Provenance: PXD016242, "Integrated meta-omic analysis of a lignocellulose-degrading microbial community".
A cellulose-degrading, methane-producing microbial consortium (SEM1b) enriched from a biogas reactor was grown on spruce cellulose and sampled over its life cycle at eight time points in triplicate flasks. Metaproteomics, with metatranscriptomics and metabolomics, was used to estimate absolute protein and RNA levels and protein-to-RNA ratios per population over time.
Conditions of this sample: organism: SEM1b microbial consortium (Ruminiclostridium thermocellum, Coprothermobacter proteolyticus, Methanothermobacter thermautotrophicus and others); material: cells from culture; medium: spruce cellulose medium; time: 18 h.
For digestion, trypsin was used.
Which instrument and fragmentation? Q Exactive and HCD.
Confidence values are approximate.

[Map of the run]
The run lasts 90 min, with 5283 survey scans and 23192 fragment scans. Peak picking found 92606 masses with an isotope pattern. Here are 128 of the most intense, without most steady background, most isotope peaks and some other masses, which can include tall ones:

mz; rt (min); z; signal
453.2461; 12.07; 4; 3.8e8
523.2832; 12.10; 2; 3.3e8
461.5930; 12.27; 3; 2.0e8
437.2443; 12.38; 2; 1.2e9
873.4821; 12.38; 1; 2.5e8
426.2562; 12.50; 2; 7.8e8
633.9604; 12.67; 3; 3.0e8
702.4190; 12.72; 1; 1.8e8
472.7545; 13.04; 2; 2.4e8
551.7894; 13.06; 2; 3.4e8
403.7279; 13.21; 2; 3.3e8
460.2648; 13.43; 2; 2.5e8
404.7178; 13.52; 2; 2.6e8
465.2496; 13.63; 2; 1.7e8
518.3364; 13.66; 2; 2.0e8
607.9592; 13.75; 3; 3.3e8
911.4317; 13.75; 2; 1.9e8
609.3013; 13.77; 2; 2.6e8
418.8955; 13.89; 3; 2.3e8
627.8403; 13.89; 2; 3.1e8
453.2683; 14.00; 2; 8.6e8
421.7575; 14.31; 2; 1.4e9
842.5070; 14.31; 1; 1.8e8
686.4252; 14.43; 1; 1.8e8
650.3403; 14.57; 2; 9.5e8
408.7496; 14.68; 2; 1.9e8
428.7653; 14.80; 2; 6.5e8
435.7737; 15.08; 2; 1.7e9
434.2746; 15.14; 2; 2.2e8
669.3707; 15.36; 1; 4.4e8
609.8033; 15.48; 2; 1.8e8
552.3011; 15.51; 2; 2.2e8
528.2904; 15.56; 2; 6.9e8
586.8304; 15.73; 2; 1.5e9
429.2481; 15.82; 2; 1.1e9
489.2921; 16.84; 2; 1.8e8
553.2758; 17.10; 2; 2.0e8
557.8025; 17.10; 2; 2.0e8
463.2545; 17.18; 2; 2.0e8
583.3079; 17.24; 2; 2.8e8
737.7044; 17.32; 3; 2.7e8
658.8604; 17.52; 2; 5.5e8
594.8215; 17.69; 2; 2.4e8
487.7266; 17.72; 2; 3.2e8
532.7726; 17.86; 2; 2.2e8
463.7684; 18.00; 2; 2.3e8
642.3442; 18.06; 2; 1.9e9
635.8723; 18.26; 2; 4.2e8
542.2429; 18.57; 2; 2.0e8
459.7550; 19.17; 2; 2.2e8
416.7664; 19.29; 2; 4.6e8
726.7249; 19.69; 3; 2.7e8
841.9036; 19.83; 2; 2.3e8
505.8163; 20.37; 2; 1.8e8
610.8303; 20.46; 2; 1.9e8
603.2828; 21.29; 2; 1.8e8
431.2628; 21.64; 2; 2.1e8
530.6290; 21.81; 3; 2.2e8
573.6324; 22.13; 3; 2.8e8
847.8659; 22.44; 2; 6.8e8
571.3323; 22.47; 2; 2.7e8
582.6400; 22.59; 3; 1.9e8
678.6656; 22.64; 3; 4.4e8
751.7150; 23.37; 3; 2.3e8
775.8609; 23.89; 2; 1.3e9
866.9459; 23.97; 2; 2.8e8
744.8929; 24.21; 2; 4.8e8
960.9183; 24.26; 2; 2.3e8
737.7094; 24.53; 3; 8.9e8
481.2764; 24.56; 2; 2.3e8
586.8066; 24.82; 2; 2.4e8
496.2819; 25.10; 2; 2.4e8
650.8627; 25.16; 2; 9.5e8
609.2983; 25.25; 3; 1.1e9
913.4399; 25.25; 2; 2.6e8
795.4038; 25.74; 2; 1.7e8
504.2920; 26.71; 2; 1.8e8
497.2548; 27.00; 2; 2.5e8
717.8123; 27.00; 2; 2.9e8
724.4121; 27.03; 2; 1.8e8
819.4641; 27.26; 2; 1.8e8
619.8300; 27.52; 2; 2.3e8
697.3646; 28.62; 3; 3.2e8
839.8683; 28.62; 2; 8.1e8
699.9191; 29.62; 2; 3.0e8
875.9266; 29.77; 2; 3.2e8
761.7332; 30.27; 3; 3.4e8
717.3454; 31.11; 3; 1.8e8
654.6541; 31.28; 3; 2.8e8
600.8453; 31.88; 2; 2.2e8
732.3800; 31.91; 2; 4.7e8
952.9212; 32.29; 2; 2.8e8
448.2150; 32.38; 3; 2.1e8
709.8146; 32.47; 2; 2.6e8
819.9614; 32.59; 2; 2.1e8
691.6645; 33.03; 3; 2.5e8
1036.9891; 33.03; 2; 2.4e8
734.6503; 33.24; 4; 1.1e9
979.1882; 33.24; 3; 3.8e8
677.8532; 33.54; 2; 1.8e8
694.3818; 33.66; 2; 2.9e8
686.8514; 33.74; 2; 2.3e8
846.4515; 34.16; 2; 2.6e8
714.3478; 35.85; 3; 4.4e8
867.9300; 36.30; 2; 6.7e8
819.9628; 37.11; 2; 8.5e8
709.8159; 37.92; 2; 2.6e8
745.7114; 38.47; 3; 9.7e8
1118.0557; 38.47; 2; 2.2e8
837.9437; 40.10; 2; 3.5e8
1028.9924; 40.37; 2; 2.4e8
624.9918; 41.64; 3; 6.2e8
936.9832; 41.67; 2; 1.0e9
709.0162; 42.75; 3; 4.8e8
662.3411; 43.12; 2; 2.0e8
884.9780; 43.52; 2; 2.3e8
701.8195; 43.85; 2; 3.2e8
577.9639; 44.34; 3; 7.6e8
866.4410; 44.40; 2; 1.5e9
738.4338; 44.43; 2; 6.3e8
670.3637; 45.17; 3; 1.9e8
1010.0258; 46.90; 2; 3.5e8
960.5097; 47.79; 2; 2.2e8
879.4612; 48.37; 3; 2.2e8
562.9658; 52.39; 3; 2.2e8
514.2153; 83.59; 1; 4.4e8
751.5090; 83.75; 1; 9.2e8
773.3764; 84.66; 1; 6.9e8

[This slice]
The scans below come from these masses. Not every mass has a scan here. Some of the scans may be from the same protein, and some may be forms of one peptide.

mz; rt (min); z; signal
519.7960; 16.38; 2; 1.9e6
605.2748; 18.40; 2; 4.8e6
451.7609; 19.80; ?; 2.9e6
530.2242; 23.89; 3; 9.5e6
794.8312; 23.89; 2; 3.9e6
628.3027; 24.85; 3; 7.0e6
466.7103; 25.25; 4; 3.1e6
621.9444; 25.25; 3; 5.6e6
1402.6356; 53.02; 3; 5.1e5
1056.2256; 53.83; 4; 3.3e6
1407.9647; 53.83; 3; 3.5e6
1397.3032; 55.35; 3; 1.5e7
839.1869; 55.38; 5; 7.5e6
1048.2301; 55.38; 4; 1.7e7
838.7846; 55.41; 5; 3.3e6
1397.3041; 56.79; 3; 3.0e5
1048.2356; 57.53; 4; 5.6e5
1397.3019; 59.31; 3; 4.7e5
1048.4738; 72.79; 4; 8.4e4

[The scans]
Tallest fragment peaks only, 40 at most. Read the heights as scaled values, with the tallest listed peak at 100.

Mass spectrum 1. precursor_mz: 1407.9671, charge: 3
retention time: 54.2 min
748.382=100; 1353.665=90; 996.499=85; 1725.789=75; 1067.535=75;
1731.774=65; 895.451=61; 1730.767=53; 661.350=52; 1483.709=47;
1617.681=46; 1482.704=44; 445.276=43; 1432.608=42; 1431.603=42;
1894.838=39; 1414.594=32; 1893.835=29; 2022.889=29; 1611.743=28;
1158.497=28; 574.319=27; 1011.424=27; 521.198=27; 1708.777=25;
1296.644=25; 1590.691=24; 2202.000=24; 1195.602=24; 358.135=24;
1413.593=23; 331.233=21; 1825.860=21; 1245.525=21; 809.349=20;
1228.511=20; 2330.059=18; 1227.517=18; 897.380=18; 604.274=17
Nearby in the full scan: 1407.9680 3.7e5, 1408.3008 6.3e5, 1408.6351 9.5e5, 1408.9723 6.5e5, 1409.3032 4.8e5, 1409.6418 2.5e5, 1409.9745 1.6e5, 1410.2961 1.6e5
Proposed peptide: NDW(diox)NVVHNFSWWIYGAGGDFVNEEGTQATFSSENALK
Confidence: 0.80
Source protein: Extracellular solute-binding protein family 1 (Cthe_1020, A3DE73, Acetivibrio thermocellus), if the peptide is right
Fragment matches:
- y3, 331.233
- y4, 445.276
- y5, 574.319
- y6, 661.350
- y7, 748.382
- y8, 895.451
- y9, 996.499
- y10, 1067.535
- y11, 1195.602
- y12, 1296.644
- y13, 1353.665
- y14, 1482.704
- y15, 1611.743
- y16, 1725.789
- y31²⁺, 1731.774
- b7, 897.380
- b8, 1011.424
- b9, 1158.497
- b10, 1245.525
- b11, 1431.603
- b12, 1617.681
- b12²⁺, 809.349
- b13, 1730.767
- b14, 1893.835
- y16-NH3, 1708.777
- b10-H2O, 1227.517
- b11-H2O, 1413.593
- b10-H2O iso1, 1228.511
- b11-H2O iso1, 1414.594
- b11 iso1, 1432.608
- y14 iso1, 1483.709
- b14 iso1, 1894.838

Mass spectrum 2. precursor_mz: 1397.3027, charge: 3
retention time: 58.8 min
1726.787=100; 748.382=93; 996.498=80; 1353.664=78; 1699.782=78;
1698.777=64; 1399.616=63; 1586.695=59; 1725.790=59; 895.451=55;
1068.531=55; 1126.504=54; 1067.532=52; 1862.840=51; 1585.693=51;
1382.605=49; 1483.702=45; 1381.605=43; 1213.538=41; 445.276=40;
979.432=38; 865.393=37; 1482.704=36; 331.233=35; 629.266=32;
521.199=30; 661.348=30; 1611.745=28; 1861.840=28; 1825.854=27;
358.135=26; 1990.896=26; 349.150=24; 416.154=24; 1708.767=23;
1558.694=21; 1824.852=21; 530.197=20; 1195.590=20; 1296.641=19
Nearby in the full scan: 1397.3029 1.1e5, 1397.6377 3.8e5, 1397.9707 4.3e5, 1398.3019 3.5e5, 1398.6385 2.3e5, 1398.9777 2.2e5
Proposed peptide: NDWNVVHNFSWWIYGAGGDFVNEEGTQATFSSENALK
Confidence: 0.99
Source protein: Extracellular solute-binding protein family 1 (Cthe_1020, A3DE73, Acetivibrio thermocellus)
Fragment matches:
- y3, 331.233
- y4, 445.276
- y6, 661.348
- y7, 748.382
- y8, 895.451
- y9, 996.498
- y10, 1067.532
- y11, 1195.590
- y12, 1296.641
- y13, 1353.664
- y14, 1482.704
- y15, 1611.745
- y16, 1725.790
- y17, 1824.852
- b3, 416.154
- b4, 530.197
- b5, 629.266
- b7, 865.393
- b8, 979.432
- b9, 1126.504
- b10, 1213.538
- b11, 1399.616
- b12, 1585.693
- b13, 1698.777
- b14, 1861.840
- y16-NH3, 1708.767
- b11-H2O, 1381.605
- internal NFS, 349.150
- y10 iso1, 1068.531
- b11-H2O iso1, 1382.605
- y14 iso1, 1483.702
- b12 iso1, 1586.695
- b13 iso1, 1699.782
- y16 iso1, 1726.787
- y17 iso1, 1825.854
- b14 iso1, 1862.840

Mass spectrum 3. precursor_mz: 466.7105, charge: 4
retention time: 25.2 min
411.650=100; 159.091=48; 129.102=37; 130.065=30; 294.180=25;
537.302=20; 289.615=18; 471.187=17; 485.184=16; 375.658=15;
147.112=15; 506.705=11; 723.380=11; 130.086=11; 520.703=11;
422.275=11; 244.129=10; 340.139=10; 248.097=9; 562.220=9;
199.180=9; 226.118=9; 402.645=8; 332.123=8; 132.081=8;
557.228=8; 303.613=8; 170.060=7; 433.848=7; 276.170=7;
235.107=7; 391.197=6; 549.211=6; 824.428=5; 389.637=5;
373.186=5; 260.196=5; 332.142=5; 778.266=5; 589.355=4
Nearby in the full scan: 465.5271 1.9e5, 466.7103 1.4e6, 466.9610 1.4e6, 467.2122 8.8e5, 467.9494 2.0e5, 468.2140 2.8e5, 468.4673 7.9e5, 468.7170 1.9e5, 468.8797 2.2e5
Proposed peptide: AGVNPETDFATWDKFK with a calcium ion in place of two protons (+37.947 Da) (unlocalised)
Confidence: 0.40
Source protein: Extracellular solute-binding protein family 1 (Cthe_1020, A3DE73, Acetivibrio thermocellus), if the peptide is right
Fragment matches:
- y1, 147.112
- y2, 294.180
- y3, 422.275
- y4, 537.302
- y5, 723.380
- y6, 824.428
- y1-H2O, 129.102
- y1-NH3, 130.086
- y2-H2O, 276.170
- internal DKF, 391.197
- imm. W, 159.091

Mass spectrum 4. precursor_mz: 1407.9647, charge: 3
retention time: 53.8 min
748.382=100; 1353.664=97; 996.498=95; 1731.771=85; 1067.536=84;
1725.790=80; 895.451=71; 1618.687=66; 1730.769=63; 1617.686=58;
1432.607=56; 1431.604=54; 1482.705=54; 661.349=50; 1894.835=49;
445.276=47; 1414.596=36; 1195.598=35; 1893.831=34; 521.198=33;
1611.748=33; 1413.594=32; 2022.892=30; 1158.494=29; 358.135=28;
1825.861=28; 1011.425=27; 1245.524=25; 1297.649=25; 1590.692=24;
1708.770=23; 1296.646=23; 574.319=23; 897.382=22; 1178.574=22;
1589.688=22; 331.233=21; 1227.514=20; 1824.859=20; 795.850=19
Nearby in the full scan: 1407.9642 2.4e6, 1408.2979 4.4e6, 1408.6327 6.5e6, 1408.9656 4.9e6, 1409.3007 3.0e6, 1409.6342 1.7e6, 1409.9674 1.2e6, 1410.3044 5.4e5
Against scan 2, the neutral mass is about 31.99 Da heavier. Recurring here: that scan's y10, y11, y12, y13, y14, y15, y16 and y17. Moved by the same mass: scan 2's b7 to 897.382, b8 to 1011.425, b9 to 1158.494, b10 to 1245.524, b11 to 1431.604.
Proposed peptide: NDW(diox)NVVHNFSWWIYGAGGDFVNEEGTQATFSSENALK
Confidence: 0.80
Source protein: Extracellular solute-binding protein family 1 (Cthe_1020, A3DE73, Acetivibrio thermocellus), if the peptide is right
Fragment matches:
- y3, 331.233
- y4, 445.276
- y5, 574.319
- y6, 661.349
- y7, 748.382
- y8, 895.451
- y9, 996.498
- y10, 1067.536
- y11, 1195.598
- y12, 1296.646
- y13, 1353.664
- y14, 1482.705
- y15, 1611.748
- y16, 1725.790
- y17, 1824.859
- y31²⁺, 1731.771
- b7, 897.382
- b8, 1011.425
- b9, 1158.494
- b10, 1245.524
- b11, 1431.604
- b12, 1617.686
- b13, 1730.769
- b14, 1893.831
- y11-NH3, 1178.574
- y16-NH3, 1708.770
- b10-H2O, 1227.514
- b11-H2O, 1413.594
- a12, 1589.688
- y12 iso1, 1297.649
- b11-H2O iso1, 1414.596
- b11 iso1, 1432.607
- a12 iso1, 1590.692
- b12 iso1, 1618.687
- y17 iso1, 1825.861
- b14 iso1, 1894.835

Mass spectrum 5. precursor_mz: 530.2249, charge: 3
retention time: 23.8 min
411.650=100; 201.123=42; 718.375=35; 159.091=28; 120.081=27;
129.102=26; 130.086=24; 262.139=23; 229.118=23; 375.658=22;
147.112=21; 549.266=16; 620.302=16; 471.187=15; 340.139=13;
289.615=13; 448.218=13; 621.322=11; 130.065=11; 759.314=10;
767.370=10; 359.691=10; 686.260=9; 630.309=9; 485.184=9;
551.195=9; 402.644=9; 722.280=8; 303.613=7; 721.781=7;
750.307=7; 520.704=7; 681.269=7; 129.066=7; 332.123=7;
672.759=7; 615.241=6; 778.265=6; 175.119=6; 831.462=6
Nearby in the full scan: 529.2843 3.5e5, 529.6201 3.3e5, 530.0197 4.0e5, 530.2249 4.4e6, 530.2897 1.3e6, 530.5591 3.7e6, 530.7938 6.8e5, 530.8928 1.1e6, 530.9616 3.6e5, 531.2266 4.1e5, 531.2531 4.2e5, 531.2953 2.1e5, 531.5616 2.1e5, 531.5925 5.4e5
Proposed peptide: AGVNPETDFATWDK + a calcium ion in place of two protons (+37.947 Da) (site open)
Confidence: 0.90
Source protein: Extracellular solute-binding protein family 1 (Cthe_1020, A3DE73, Acetivibrio thermocellus)
Fragment matches:
- y1, 147.112
- y2, 262.139
- y3, 448.218
- y4, 549.266
- y5, 620.302
- y6, 767.370
- y11²⁺, 681.269
- y13²⁺, 759.314
- b2, 129.066
- y1-H2O, 129.102
- y1-NH3, 130.086
- y10-H2O²⁺, 615.241
- y11-NH3²⁺, 672.759
- y13-H2O²⁺, 750.307
- imm. F, 120.081
- imm. W, 159.091

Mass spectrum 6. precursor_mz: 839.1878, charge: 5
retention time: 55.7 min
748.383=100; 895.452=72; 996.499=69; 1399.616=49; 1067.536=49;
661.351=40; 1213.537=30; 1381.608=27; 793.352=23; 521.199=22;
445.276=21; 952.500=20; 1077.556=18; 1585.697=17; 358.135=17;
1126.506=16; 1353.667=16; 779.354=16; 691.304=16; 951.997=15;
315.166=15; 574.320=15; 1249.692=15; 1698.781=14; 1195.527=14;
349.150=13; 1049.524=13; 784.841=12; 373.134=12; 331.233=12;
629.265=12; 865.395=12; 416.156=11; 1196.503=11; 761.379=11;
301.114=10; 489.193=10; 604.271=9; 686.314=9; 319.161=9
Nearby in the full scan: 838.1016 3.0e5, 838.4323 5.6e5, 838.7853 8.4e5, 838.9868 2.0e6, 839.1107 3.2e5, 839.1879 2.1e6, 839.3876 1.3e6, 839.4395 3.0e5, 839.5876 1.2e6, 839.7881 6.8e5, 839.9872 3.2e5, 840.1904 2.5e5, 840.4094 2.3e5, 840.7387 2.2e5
Proposed peptide: NDWNVVHNFSWWIYGAGGDFVNEEGTQATFSSENALK as its M+2 isotope
Confidence: 0.85
Source protein: Extracellular solute-binding protein family 1 (Cthe_1020, A3DE73, Acetivibrio thermocellus)
Fragment matches:
- y3, 331.233
- y4, 445.276
- y5, 574.320
- y6, 661.351
- y7, 748.383
- y8, 895.452
- y9, 996.499
- y10, 1067.536
- y13, 1353.667
- b3, 416.156
- b5, 629.265
- b7, 865.395
- b9, 1126.506
- b10, 1213.537
- b11, 1399.616
- b12, 1585.697
- b12²⁺, 793.352
- b13, 1698.781
- y10-H2O, 1049.524
- b10-H2O, 1195.527
- b10-NH3, 1196.503
- b11-H2O, 1381.608
- b11-H2O²⁺, 691.304
- b12-NH3²⁺, 784.841
- internal AGGD, 301.114
- internal NFS, 349.150
- internal NEE, 373.134

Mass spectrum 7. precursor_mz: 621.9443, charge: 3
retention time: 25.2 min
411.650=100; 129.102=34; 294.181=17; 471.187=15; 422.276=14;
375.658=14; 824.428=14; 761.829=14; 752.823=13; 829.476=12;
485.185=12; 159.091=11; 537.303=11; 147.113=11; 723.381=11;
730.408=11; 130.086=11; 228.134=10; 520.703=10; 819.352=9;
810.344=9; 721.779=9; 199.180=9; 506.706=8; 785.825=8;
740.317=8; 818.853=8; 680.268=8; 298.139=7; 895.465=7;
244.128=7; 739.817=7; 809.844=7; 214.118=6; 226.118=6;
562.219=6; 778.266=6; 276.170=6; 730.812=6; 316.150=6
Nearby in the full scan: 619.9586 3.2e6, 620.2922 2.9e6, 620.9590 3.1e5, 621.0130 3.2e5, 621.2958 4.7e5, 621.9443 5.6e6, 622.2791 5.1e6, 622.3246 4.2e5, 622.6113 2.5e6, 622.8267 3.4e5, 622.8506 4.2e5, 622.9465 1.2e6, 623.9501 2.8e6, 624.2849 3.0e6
Compared with scan 5, the neutral mass is about 275.16 Da heavier. The peaks in common include scan 5's y1. Shifted by that mass, divided by the ion's charge: that scan's y2 to 537.303 (y4 here), y3 to 723.381 (y5 here), y4 to 824.428 (y6 here), y5 to 895.465 (y7 here), y11²⁺ to 818.853 (y13²⁺ here).
Proposed peptide: AGVNPETDFATWDKFK, carrying a calcium ion in place of two protons (+37.947 Da) at an undetermined site
Confidence: 0.90
Source protein: Extracellular solute-binding protein family 1 (Cthe_1020, A3DE73, Acetivibrio thermocellus)
Fragment matches:
- y1, 147.113
- y2, 294.181
- y3, 422.276
- y4, 537.303
- y5, 723.381
- y6, 824.428
- y7, 895.465
- y12²⁺, 761.829
- y13²⁺, 818.853
- b3, 228.134
- b14²⁺, 785.825
- y1-H2O, 129.102
- y1-NH3, 130.086
- y2-H2O, 276.170
- y12-H2O²⁺, 752.823
- y13-H2O²⁺, 809.844
- y13-NH3²⁺, 810.344
- imm. W, 159.091
- y13²⁺ iso1, 819.352

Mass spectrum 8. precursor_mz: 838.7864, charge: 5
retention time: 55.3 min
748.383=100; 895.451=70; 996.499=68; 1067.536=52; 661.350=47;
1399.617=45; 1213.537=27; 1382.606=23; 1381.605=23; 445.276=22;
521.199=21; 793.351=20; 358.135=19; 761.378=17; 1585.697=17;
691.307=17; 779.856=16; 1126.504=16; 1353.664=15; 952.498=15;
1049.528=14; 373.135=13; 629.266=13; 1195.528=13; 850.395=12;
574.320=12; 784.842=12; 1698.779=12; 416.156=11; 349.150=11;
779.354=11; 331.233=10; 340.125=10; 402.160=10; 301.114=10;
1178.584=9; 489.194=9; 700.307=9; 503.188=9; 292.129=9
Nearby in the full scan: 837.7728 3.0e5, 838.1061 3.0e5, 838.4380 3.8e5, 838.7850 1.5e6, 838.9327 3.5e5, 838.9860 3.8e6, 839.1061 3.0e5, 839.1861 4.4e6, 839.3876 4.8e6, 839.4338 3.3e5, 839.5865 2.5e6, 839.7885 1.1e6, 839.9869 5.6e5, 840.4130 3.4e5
The same neutral mass as scan 2, at another charge, but 3 min earlier. Recurring here: scan 2's y3, y4, y6, y7, y8, y9, y10 and y13.
Proposed peptide: NDWNVVHNFSWWIYGAGGDFVNEEGTQATFSSENALK
Confidence: 0.90
Source protein: Extracellular solute-binding protein family 1 (Cthe_1020, A3DE73, Acetivibrio thermocellus)
Fragment matches:
- y3, 331.233
- y4, 445.276
- y5, 574.320
- y6, 661.350
- y7, 748.383
- y8, 895.451
- y9, 996.499
- y10, 1067.536
- y13, 1353.664
- b3, 416.156
- b5, 629.266
- b9, 1126.504
- b10, 1213.537
- b11, 1399.617
- b11²⁺, 700.307
- b12, 1585.697
- b12²⁺, 793.351
- b13, 1698.779
- y10-H2O, 1049.528
- b10-H2O, 1195.528
- b11-H2O, 1381.605
- b11-H2O²⁺, 691.307
- b12-NH3²⁺, 784.842
- internal YGA, 292.129
- internal AGGD, 301.114
- internal NFS, 349.150
- internal NEE, 373.135
- internal SENA, 402.160
- b11-H2O iso1, 1382.606

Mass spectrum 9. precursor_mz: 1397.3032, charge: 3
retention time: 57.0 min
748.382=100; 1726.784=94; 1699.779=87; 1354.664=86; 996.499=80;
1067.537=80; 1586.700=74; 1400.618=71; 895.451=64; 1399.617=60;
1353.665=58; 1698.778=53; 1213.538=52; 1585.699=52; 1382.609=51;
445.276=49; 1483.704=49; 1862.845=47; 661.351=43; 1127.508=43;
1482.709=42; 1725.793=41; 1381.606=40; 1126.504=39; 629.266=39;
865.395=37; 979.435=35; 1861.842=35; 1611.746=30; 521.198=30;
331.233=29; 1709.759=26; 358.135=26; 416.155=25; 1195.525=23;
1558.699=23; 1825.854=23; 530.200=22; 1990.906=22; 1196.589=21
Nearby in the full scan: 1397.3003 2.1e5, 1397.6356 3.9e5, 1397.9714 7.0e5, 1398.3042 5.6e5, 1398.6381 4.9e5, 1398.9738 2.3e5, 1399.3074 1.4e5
The same precursor as scan 2, but 2 min earlier. Shared peaks include scan 2's y7, y8, y9, y10, y13, y14, y15 and y16.
Proposed peptide: NDWNVVHNFSWWIYGAGGDFVNEEGTQATFSSENALK
Confidence: 0.99
Source protein: Extracellular solute-binding protein family 1 (Cthe_1020, A3DE73, Acetivibrio thermocellus)
Fragment matches:
- y3, 331.233
- y4, 445.276
- y6, 661.351
- y7, 748.382
- y8, 895.451
- y9, 996.499
- y10, 1067.537
- y13, 1353.665
- y14, 1482.709
- y15, 1611.746
- y16, 1725.793
- b3, 416.155
- b4, 530.200
- b5, 629.266
- b7, 865.395
- b8, 979.435
- b9, 1126.504
- b10, 1213.538
- b11, 1399.617
- b12, 1585.699
- b13, 1698.778
- b14, 1861.842
- y22-H2O²⁺, 1127.508
- b10-H2O, 1195.525
- b11-H2O, 1381.606
- y13 iso1, 1354.664
- b11-H2O iso1, 1382.609
- b11 iso1, 1400.618
- y14 iso1, 1483.704
- b12 iso1, 1586.700
- b13 iso1, 1699.779
- b14 iso1, 1862.845

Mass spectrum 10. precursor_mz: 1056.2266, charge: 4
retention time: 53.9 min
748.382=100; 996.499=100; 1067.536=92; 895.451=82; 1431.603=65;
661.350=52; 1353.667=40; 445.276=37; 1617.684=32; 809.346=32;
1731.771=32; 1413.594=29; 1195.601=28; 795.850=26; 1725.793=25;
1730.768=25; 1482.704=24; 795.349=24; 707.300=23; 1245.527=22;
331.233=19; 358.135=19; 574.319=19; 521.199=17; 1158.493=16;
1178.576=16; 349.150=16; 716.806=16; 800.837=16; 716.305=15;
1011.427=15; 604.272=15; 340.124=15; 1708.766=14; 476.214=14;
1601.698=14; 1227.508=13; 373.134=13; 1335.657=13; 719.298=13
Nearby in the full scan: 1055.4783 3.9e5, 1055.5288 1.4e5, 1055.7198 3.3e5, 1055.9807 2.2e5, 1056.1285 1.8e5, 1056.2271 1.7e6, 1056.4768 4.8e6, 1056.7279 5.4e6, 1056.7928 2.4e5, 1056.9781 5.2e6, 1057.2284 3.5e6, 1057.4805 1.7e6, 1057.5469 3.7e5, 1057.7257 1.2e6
Against scan 8, the neutral mass is about 31.98 Da heavier. The peaks in common include that scan's y4, y5, y6, y7, y8, y9, y10 and y13. Shifted by that mass, divided by the ion's charge: scan 8's b9 to 1158.493, b10 to 1245.527, b11 to 1431.603, b11²⁺ to 716.305, b12 to 1617.684.
Proposed peptide: NDW(diox)NVVHNFSWWIYGAGGDFVNEEGTQATFSSENALK
Confidence: 0.80
Source protein: Extracellular solute-binding protein family 1 (Cthe_1020, A3DE73, Acetivibrio thermocellus), if the peptide is right
Fragment matches:
- y3, 331.233
- y4, 445.276
- y5, 574.319
- y6, 661.350
- y7, 748.382
- y8, 895.451
- y9, 996.499
- y10, 1067.536
- y11, 1195.601
- y13, 1353.667
- y14, 1482.704
- y16, 1725.793
- y31²⁺, 1731.771
- b8, 1011.427
- b9, 1158.493
- b10, 1245.527
- b11, 1431.603
- b11²⁺, 716.305
- b12, 1617.684
- b12²⁺, 809.346
- b13, 1730.768
- y11-NH3, 1178.576
- y13-H2O, 1335.657
- y16-NH3, 1708.766
- b10-H2O, 1227.508
- b11-H2O, 1413.594
- b11-H2O²⁺, 707.300
- b12-NH3²⁺, 800.837
- internal NFS, 349.150
- internal NEE, 373.134
- internal DFVN, 476.214
- b11²⁺ iso1, 716.806

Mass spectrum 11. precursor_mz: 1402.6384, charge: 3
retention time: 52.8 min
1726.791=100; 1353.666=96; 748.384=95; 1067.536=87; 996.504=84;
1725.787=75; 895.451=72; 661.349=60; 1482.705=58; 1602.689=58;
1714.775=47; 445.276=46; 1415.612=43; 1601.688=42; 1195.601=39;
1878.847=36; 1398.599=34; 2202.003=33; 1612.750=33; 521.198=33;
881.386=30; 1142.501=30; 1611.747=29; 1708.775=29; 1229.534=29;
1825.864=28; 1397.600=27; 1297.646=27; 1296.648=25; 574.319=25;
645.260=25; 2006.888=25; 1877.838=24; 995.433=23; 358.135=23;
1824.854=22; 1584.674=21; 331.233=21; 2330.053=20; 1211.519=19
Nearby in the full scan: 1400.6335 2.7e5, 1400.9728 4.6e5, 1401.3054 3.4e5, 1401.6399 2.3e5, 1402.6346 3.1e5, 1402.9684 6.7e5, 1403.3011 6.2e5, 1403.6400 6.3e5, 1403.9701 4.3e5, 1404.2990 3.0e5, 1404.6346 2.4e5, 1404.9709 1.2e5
Against scan 8, the neutral mass is about 16.00 Da heavier. Shared peaks include scan 8's y4, y5, y6, y7, y8, y9, y10 and y13. Moved by the same mass: scan 8's b5 to 645.260, b9 to 1142.501, b10 to 1229.534, b11 to 1415.612, b12 to 1601.688.
Proposed peptide: NDW(ox)NVVHNFSWWIYGAGGDFVNEEGTQATFSSENALK
Confidence: 0.70
Source protein: Extracellular solute-binding protein family 1 (Cthe_1020, A3DE73, Acetivibrio thermocellus), if the peptide is right
Fragment matches:
- y3, 331.233
- y4, 445.276
- y5, 574.319
- y6, 661.349
- y7, 748.384
- y8, 895.451
- y9, 996.504
- y10, 1067.536
- y11, 1195.601
- y12, 1296.648
- y13, 1353.666
- y14, 1482.705
- y15, 1611.747
- y16, 1725.787
- y17, 1824.854
- b5, 645.260
- b7, 881.386
- b8, 995.433
- b9, 1142.501
- b10, 1229.534
- b11, 1415.612
- b12, 1601.688
- b13, 1714.775
- b14, 1877.838
- y16-NH3, 1708.775
- b10-H2O, 1211.519
- b11-H2O, 1397.600
- b12-NH3, 1584.674
- y12 iso1, 1297.646
- b11-H2O iso1, 1398.599
- b12 iso1, 1602.689
- y15 iso1, 1612.750
- y16 iso1, 1726.791
- y17 iso1, 1825.864
- b14 iso1, 1878.847

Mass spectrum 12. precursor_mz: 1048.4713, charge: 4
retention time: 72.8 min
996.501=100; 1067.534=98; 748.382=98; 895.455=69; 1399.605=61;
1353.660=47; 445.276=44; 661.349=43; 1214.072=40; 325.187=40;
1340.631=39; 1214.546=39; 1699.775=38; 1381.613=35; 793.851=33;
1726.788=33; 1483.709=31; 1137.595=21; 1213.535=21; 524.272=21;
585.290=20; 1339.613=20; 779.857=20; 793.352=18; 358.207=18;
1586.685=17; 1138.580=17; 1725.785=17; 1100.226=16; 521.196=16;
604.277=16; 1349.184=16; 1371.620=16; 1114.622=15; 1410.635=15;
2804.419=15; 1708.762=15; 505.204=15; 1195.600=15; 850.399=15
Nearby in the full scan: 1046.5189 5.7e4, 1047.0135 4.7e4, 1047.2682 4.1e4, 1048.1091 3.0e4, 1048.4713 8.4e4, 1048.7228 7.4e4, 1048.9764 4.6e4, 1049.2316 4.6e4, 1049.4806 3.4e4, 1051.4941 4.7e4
Proposed peptide: no confident match

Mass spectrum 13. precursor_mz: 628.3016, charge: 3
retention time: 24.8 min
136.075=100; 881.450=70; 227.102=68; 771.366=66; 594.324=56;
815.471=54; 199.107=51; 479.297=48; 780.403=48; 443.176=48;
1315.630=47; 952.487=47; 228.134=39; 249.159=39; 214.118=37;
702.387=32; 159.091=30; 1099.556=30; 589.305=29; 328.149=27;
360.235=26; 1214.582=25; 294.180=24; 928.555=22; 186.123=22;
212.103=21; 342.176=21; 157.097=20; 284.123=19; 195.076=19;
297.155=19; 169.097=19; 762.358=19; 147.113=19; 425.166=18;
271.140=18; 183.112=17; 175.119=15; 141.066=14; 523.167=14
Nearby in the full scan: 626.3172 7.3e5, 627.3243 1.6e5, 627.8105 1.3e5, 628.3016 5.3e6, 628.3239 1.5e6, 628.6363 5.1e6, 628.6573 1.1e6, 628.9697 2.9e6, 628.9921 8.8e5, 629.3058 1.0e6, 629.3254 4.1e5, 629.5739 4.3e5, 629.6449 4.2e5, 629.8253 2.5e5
Against scan 7, the neutral mass is about 19.07 Da heavier. The peaks in common include that scan's b3, y1 and y2. Moved by the same mass, divided by the ion's charge: scan 7's y12²⁺ to 771.366.
Proposed peptide: AGVNPETDFATWDK(cam)FK
Confidence: 0.90
Source protein: Extracellular solute-binding protein family 1 (Cthe_1020, A3DE73, Acetivibrio thermocellus)
Fragment matches:
- y1, 147.113
- y2, 294.180
- y3, 479.297
- y4, 594.324
- y5, 780.403
- y6, 881.450
- y7, 952.487
- y8, 1099.556
- y9, 1214.582
- y10, 1315.630
- y12²⁺, 771.366
- b3, 228.134
- b4, 342.176
- y12-H2O²⁺, 762.358
- internal GV, 157.097
- internal VN-CO, 186.123
- internal PE-CO, 199.107
- internal NP, 212.103
- internal VN, 214.118
- internal PE, 227.102
- internal GVN, 271.140
- internal PET, 328.149
- internal PETD, 443.176
- imm. W, 159.091

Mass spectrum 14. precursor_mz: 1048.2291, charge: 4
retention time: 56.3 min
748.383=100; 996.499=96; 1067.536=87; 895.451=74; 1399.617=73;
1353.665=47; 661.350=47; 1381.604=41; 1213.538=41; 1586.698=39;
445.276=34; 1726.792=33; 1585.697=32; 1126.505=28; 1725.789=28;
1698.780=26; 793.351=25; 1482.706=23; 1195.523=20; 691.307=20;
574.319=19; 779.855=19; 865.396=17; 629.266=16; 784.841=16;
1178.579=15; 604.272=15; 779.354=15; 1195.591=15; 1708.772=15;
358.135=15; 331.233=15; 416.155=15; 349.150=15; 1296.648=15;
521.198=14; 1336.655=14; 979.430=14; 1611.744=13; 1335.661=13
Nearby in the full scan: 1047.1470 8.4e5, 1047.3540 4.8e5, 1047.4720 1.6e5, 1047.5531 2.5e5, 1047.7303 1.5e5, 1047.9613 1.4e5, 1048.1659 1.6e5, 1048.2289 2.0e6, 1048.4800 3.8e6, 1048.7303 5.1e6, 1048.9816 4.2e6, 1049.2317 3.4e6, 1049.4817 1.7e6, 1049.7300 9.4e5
The same neutral mass as scan 9, in a different charge state. Recurring here: that scan's y7, y8, y9, y10, y13, y14, y15 and y16.
Proposed peptide: NDWNVVHNFSWWIYGAGGDFVNEEGTQATFSSENALK
Confidence: 0.99
Source protein: Extracellular solute-binding protein family 1 (Cthe_1020, A3DE73, Acetivibrio thermocellus)
Fragment matches:
- y3, 331.233
- y4, 445.276
- y5, 574.319
- y6, 661.350
- y7, 748.383
- y8, 895.451
- y9, 996.499
- y10, 1067.536
- y11, 1195.591
- y12, 1296.648
- y13, 1353.665
- y14, 1482.706
- y15, 1611.744
- y16, 1725.789
- b3, 416.155
- b5, 629.266
- b7, 865.396
- b8, 979.430
- b9, 1126.505
- b10, 1213.538
- b11, 1399.617
- b12, 1585.697
- b12²⁺, 793.351
- b13, 1698.780
- y13-H2O, 1335.661
- y16-NH3, 1708.772
- b10-H2O, 1195.523
- b11-H2O, 1381.604
- b11-H2O²⁺, 691.307
- b12-NH3²⁺, 784.841
- internal NFS, 349.150
- y13-H2O iso1, 1336.655
- b12 iso1, 1586.698
- y16 iso1, 1726.792

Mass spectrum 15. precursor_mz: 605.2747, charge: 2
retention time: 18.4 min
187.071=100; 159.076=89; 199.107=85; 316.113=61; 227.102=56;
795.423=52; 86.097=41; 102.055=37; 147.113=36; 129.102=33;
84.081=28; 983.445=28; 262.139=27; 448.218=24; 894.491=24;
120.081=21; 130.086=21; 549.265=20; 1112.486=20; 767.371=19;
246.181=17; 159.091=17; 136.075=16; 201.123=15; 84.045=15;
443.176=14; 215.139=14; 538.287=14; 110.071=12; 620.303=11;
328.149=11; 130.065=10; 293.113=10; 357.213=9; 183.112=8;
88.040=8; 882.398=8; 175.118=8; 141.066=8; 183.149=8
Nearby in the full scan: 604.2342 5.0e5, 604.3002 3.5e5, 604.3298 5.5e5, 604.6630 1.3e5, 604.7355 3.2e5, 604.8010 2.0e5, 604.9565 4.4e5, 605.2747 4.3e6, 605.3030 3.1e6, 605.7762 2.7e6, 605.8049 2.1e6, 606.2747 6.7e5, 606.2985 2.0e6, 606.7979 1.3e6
Against scan 5, this peptide measures about 379.12 Da lighter. Shared peaks include scan 5's y1, y2, y3, y4, y5 and y6.
Proposed peptide: PETDFATWDK
Confidence: 0.99
Source protein: Extracellular solute-binding protein family 1 (Cthe_1020, A3DE73, Acetivibrio thermocellus)
Fragment matches:
- y1, 147.113
- y2, 262.139
- y3, 448.218
- y4, 549.265
- y5, 620.303
- y6, 767.371
- y7, 882.398
- y8, 983.445
- y9, 1112.486
- b2, 227.102
- b3, 328.149
- b4, 443.176
- y1-H2O, 129.102
- y1-NH3, 130.086
- a2, 199.107
- imm. E-H2O, 84.045
- imm. K-NH3, 84.081
- imm. D, 88.040
- imm. E, 102.055
- imm. F, 120.081
- imm. W, 159.091

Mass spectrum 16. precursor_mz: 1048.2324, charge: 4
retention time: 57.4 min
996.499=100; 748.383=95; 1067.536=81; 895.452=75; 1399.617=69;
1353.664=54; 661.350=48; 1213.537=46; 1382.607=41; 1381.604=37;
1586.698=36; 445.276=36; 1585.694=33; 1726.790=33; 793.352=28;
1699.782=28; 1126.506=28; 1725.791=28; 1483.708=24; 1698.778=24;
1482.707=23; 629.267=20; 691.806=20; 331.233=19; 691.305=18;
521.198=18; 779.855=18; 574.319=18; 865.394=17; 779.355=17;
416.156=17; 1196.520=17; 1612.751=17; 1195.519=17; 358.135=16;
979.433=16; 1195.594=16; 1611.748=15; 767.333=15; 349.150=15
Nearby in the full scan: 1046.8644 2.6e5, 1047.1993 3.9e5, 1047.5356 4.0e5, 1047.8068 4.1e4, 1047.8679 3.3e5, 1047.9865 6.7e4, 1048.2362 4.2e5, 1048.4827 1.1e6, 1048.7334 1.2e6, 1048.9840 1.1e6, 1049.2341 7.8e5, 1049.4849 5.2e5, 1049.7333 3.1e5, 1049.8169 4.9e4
The same neutral mass as scan 8, at another charge, but 2 min later. Shared peaks include scan 8's y4, y5, y6, y7, y8, y9, y10 and y13.
Proposed peptide: NDWNVVHNFSWWIYGAGGDFVNEEGTQATFSSENALK
Confidence: 0.99
Source protein: Extracellular solute-binding protein family 1 (Cthe_1020, A3DE73, Acetivibrio thermocellus)
Fragment matches:
- y3, 331.233
- y4, 445.276
- y5, 574.319
- y6, 661.350
- y7, 748.383
- y8, 895.452
- y9, 996.499
- y10, 1067.536
- y11, 1195.594
- y13, 1353.664
- y14, 1482.707
- y15, 1611.748
- y16, 1725.791
- b3, 416.156
- b5, 629.267
- b7, 865.394
- b8, 979.433
- b9, 1126.506
- b10, 1213.537
- b11, 1399.617
- b12, 1585.694
- b12²⁺, 793.352
- b13, 1698.778
- b10-H2O, 1195.519
- b10-NH3, 1196.520
- b11-H2O, 1381.604
- b11-H2O²⁺, 691.305
- internal NFS, 349.150
- b11-H2O²⁺ iso1, 691.806
- b11-H2O iso1, 1382.607
- y14 iso1, 1483.708
- b12 iso1, 1586.698
- y15 iso1, 1612.751
- b13 iso1, 1699.782
- y16 iso1, 1726.790

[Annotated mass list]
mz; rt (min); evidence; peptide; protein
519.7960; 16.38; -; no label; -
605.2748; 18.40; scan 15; PETDFATWDK; Extracellular solute-binding protein family 1 (A3DE73)
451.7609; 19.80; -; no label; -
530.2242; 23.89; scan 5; AGVNPETDFATWDK plus a calcium ion in place of two protons (+37.947 Da), site not determined; Extracellular solute-binding protein family 1 (A3DE73)
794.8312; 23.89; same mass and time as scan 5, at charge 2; AGVNPETDFATWDK with a calcium ion in place of two protons (+37.947 Da); the site is not settled; Extracellular solute-binding protein family 1 (A3DE73)
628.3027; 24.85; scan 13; AGVNPETDFATWDK(cam)FK; Extracellular solute-binding protein family 1 (A3DE73)
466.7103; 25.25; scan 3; AGVNPETDFATWDKFK with a calcium ion in place of two protons (+37.947 Da); the site is not settled (only a guess); Extracellular solute-binding protein family 1 (A3DE73), if the peptide is right
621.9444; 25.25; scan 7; AGVNPETDFATWDKFK with a calcium ion in place of two protons (+37.947 Da) (unlocalised); Extracellular solute-binding protein family 1 (A3DE73)
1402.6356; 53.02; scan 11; NDW(ox)NVVHNFSWWIYGAGGDFVNEEGTQATFSSENALK (uncertain); Extracellular solute-binding protein family 1 (A3DE73), if the peptide is right
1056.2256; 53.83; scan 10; NDW(diox)NVVHNFSWWIYGAGGDFVNEEGTQATFSSENALK (uncertain); Extracellular solute-binding protein family 1 (A3DE73), if the peptide is right
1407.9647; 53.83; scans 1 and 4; NDW(diox)NVVHNFSWWIYGAGGDFVNEEGTQATFSSENALK (uncertain); Extracellular solute-binding protein family 1 (A3DE73), if the peptide is right
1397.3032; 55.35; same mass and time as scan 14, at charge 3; NDWNVVHNFSWWIYGAGGDFVNEEGTQATFSSENALK; Extracellular solute-binding protein family 1 (A3DE73)
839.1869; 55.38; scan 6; NDWNVVHNFSWWIYGAGGDFVNEEGTQATFSSENALK as its M+2 isotope; Extracellular solute-binding protein family 1 (A3DE73)
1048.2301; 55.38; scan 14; NDWNVVHNFSWWIYGAGGDFVNEEGTQATFSSENALK; Extracellular solute-binding protein family 1 (A3DE73)
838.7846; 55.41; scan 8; NDWNVVHNFSWWIYGAGGDFVNEEGTQATFSSENALK; Extracellular solute-binding protein family 1 (A3DE73)
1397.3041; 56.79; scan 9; NDWNVVHNFSWWIYGAGGDFVNEEGTQATFSSENALK; Extracellular solute-binding protein family 1 (A3DE73)
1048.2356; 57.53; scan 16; NDWNVVHNFSWWIYGAGGDFVNEEGTQATFSSENALK; Extracellular solute-binding protein family 1 (A3DE73)
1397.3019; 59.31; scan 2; NDWNVVHNFSWWIYGAGGDFVNEEGTQATFSSENALK; Extracellular solute-binding protein family 1 (A3DE73)
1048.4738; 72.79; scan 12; no label; -

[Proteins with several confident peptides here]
- Scans 2, 5, 6, 7, 8, 9, 13, 14, 15 and 16: 4 peptides of Extracellular solute-binding protein family 1 (Cthe_1020, A3DE73, Acetivibrio thermocellus). These scans cover residues 177-192 and 217-253 of its 459 residues. Scans 1, 3, 4, 10 and 11 may belong here too.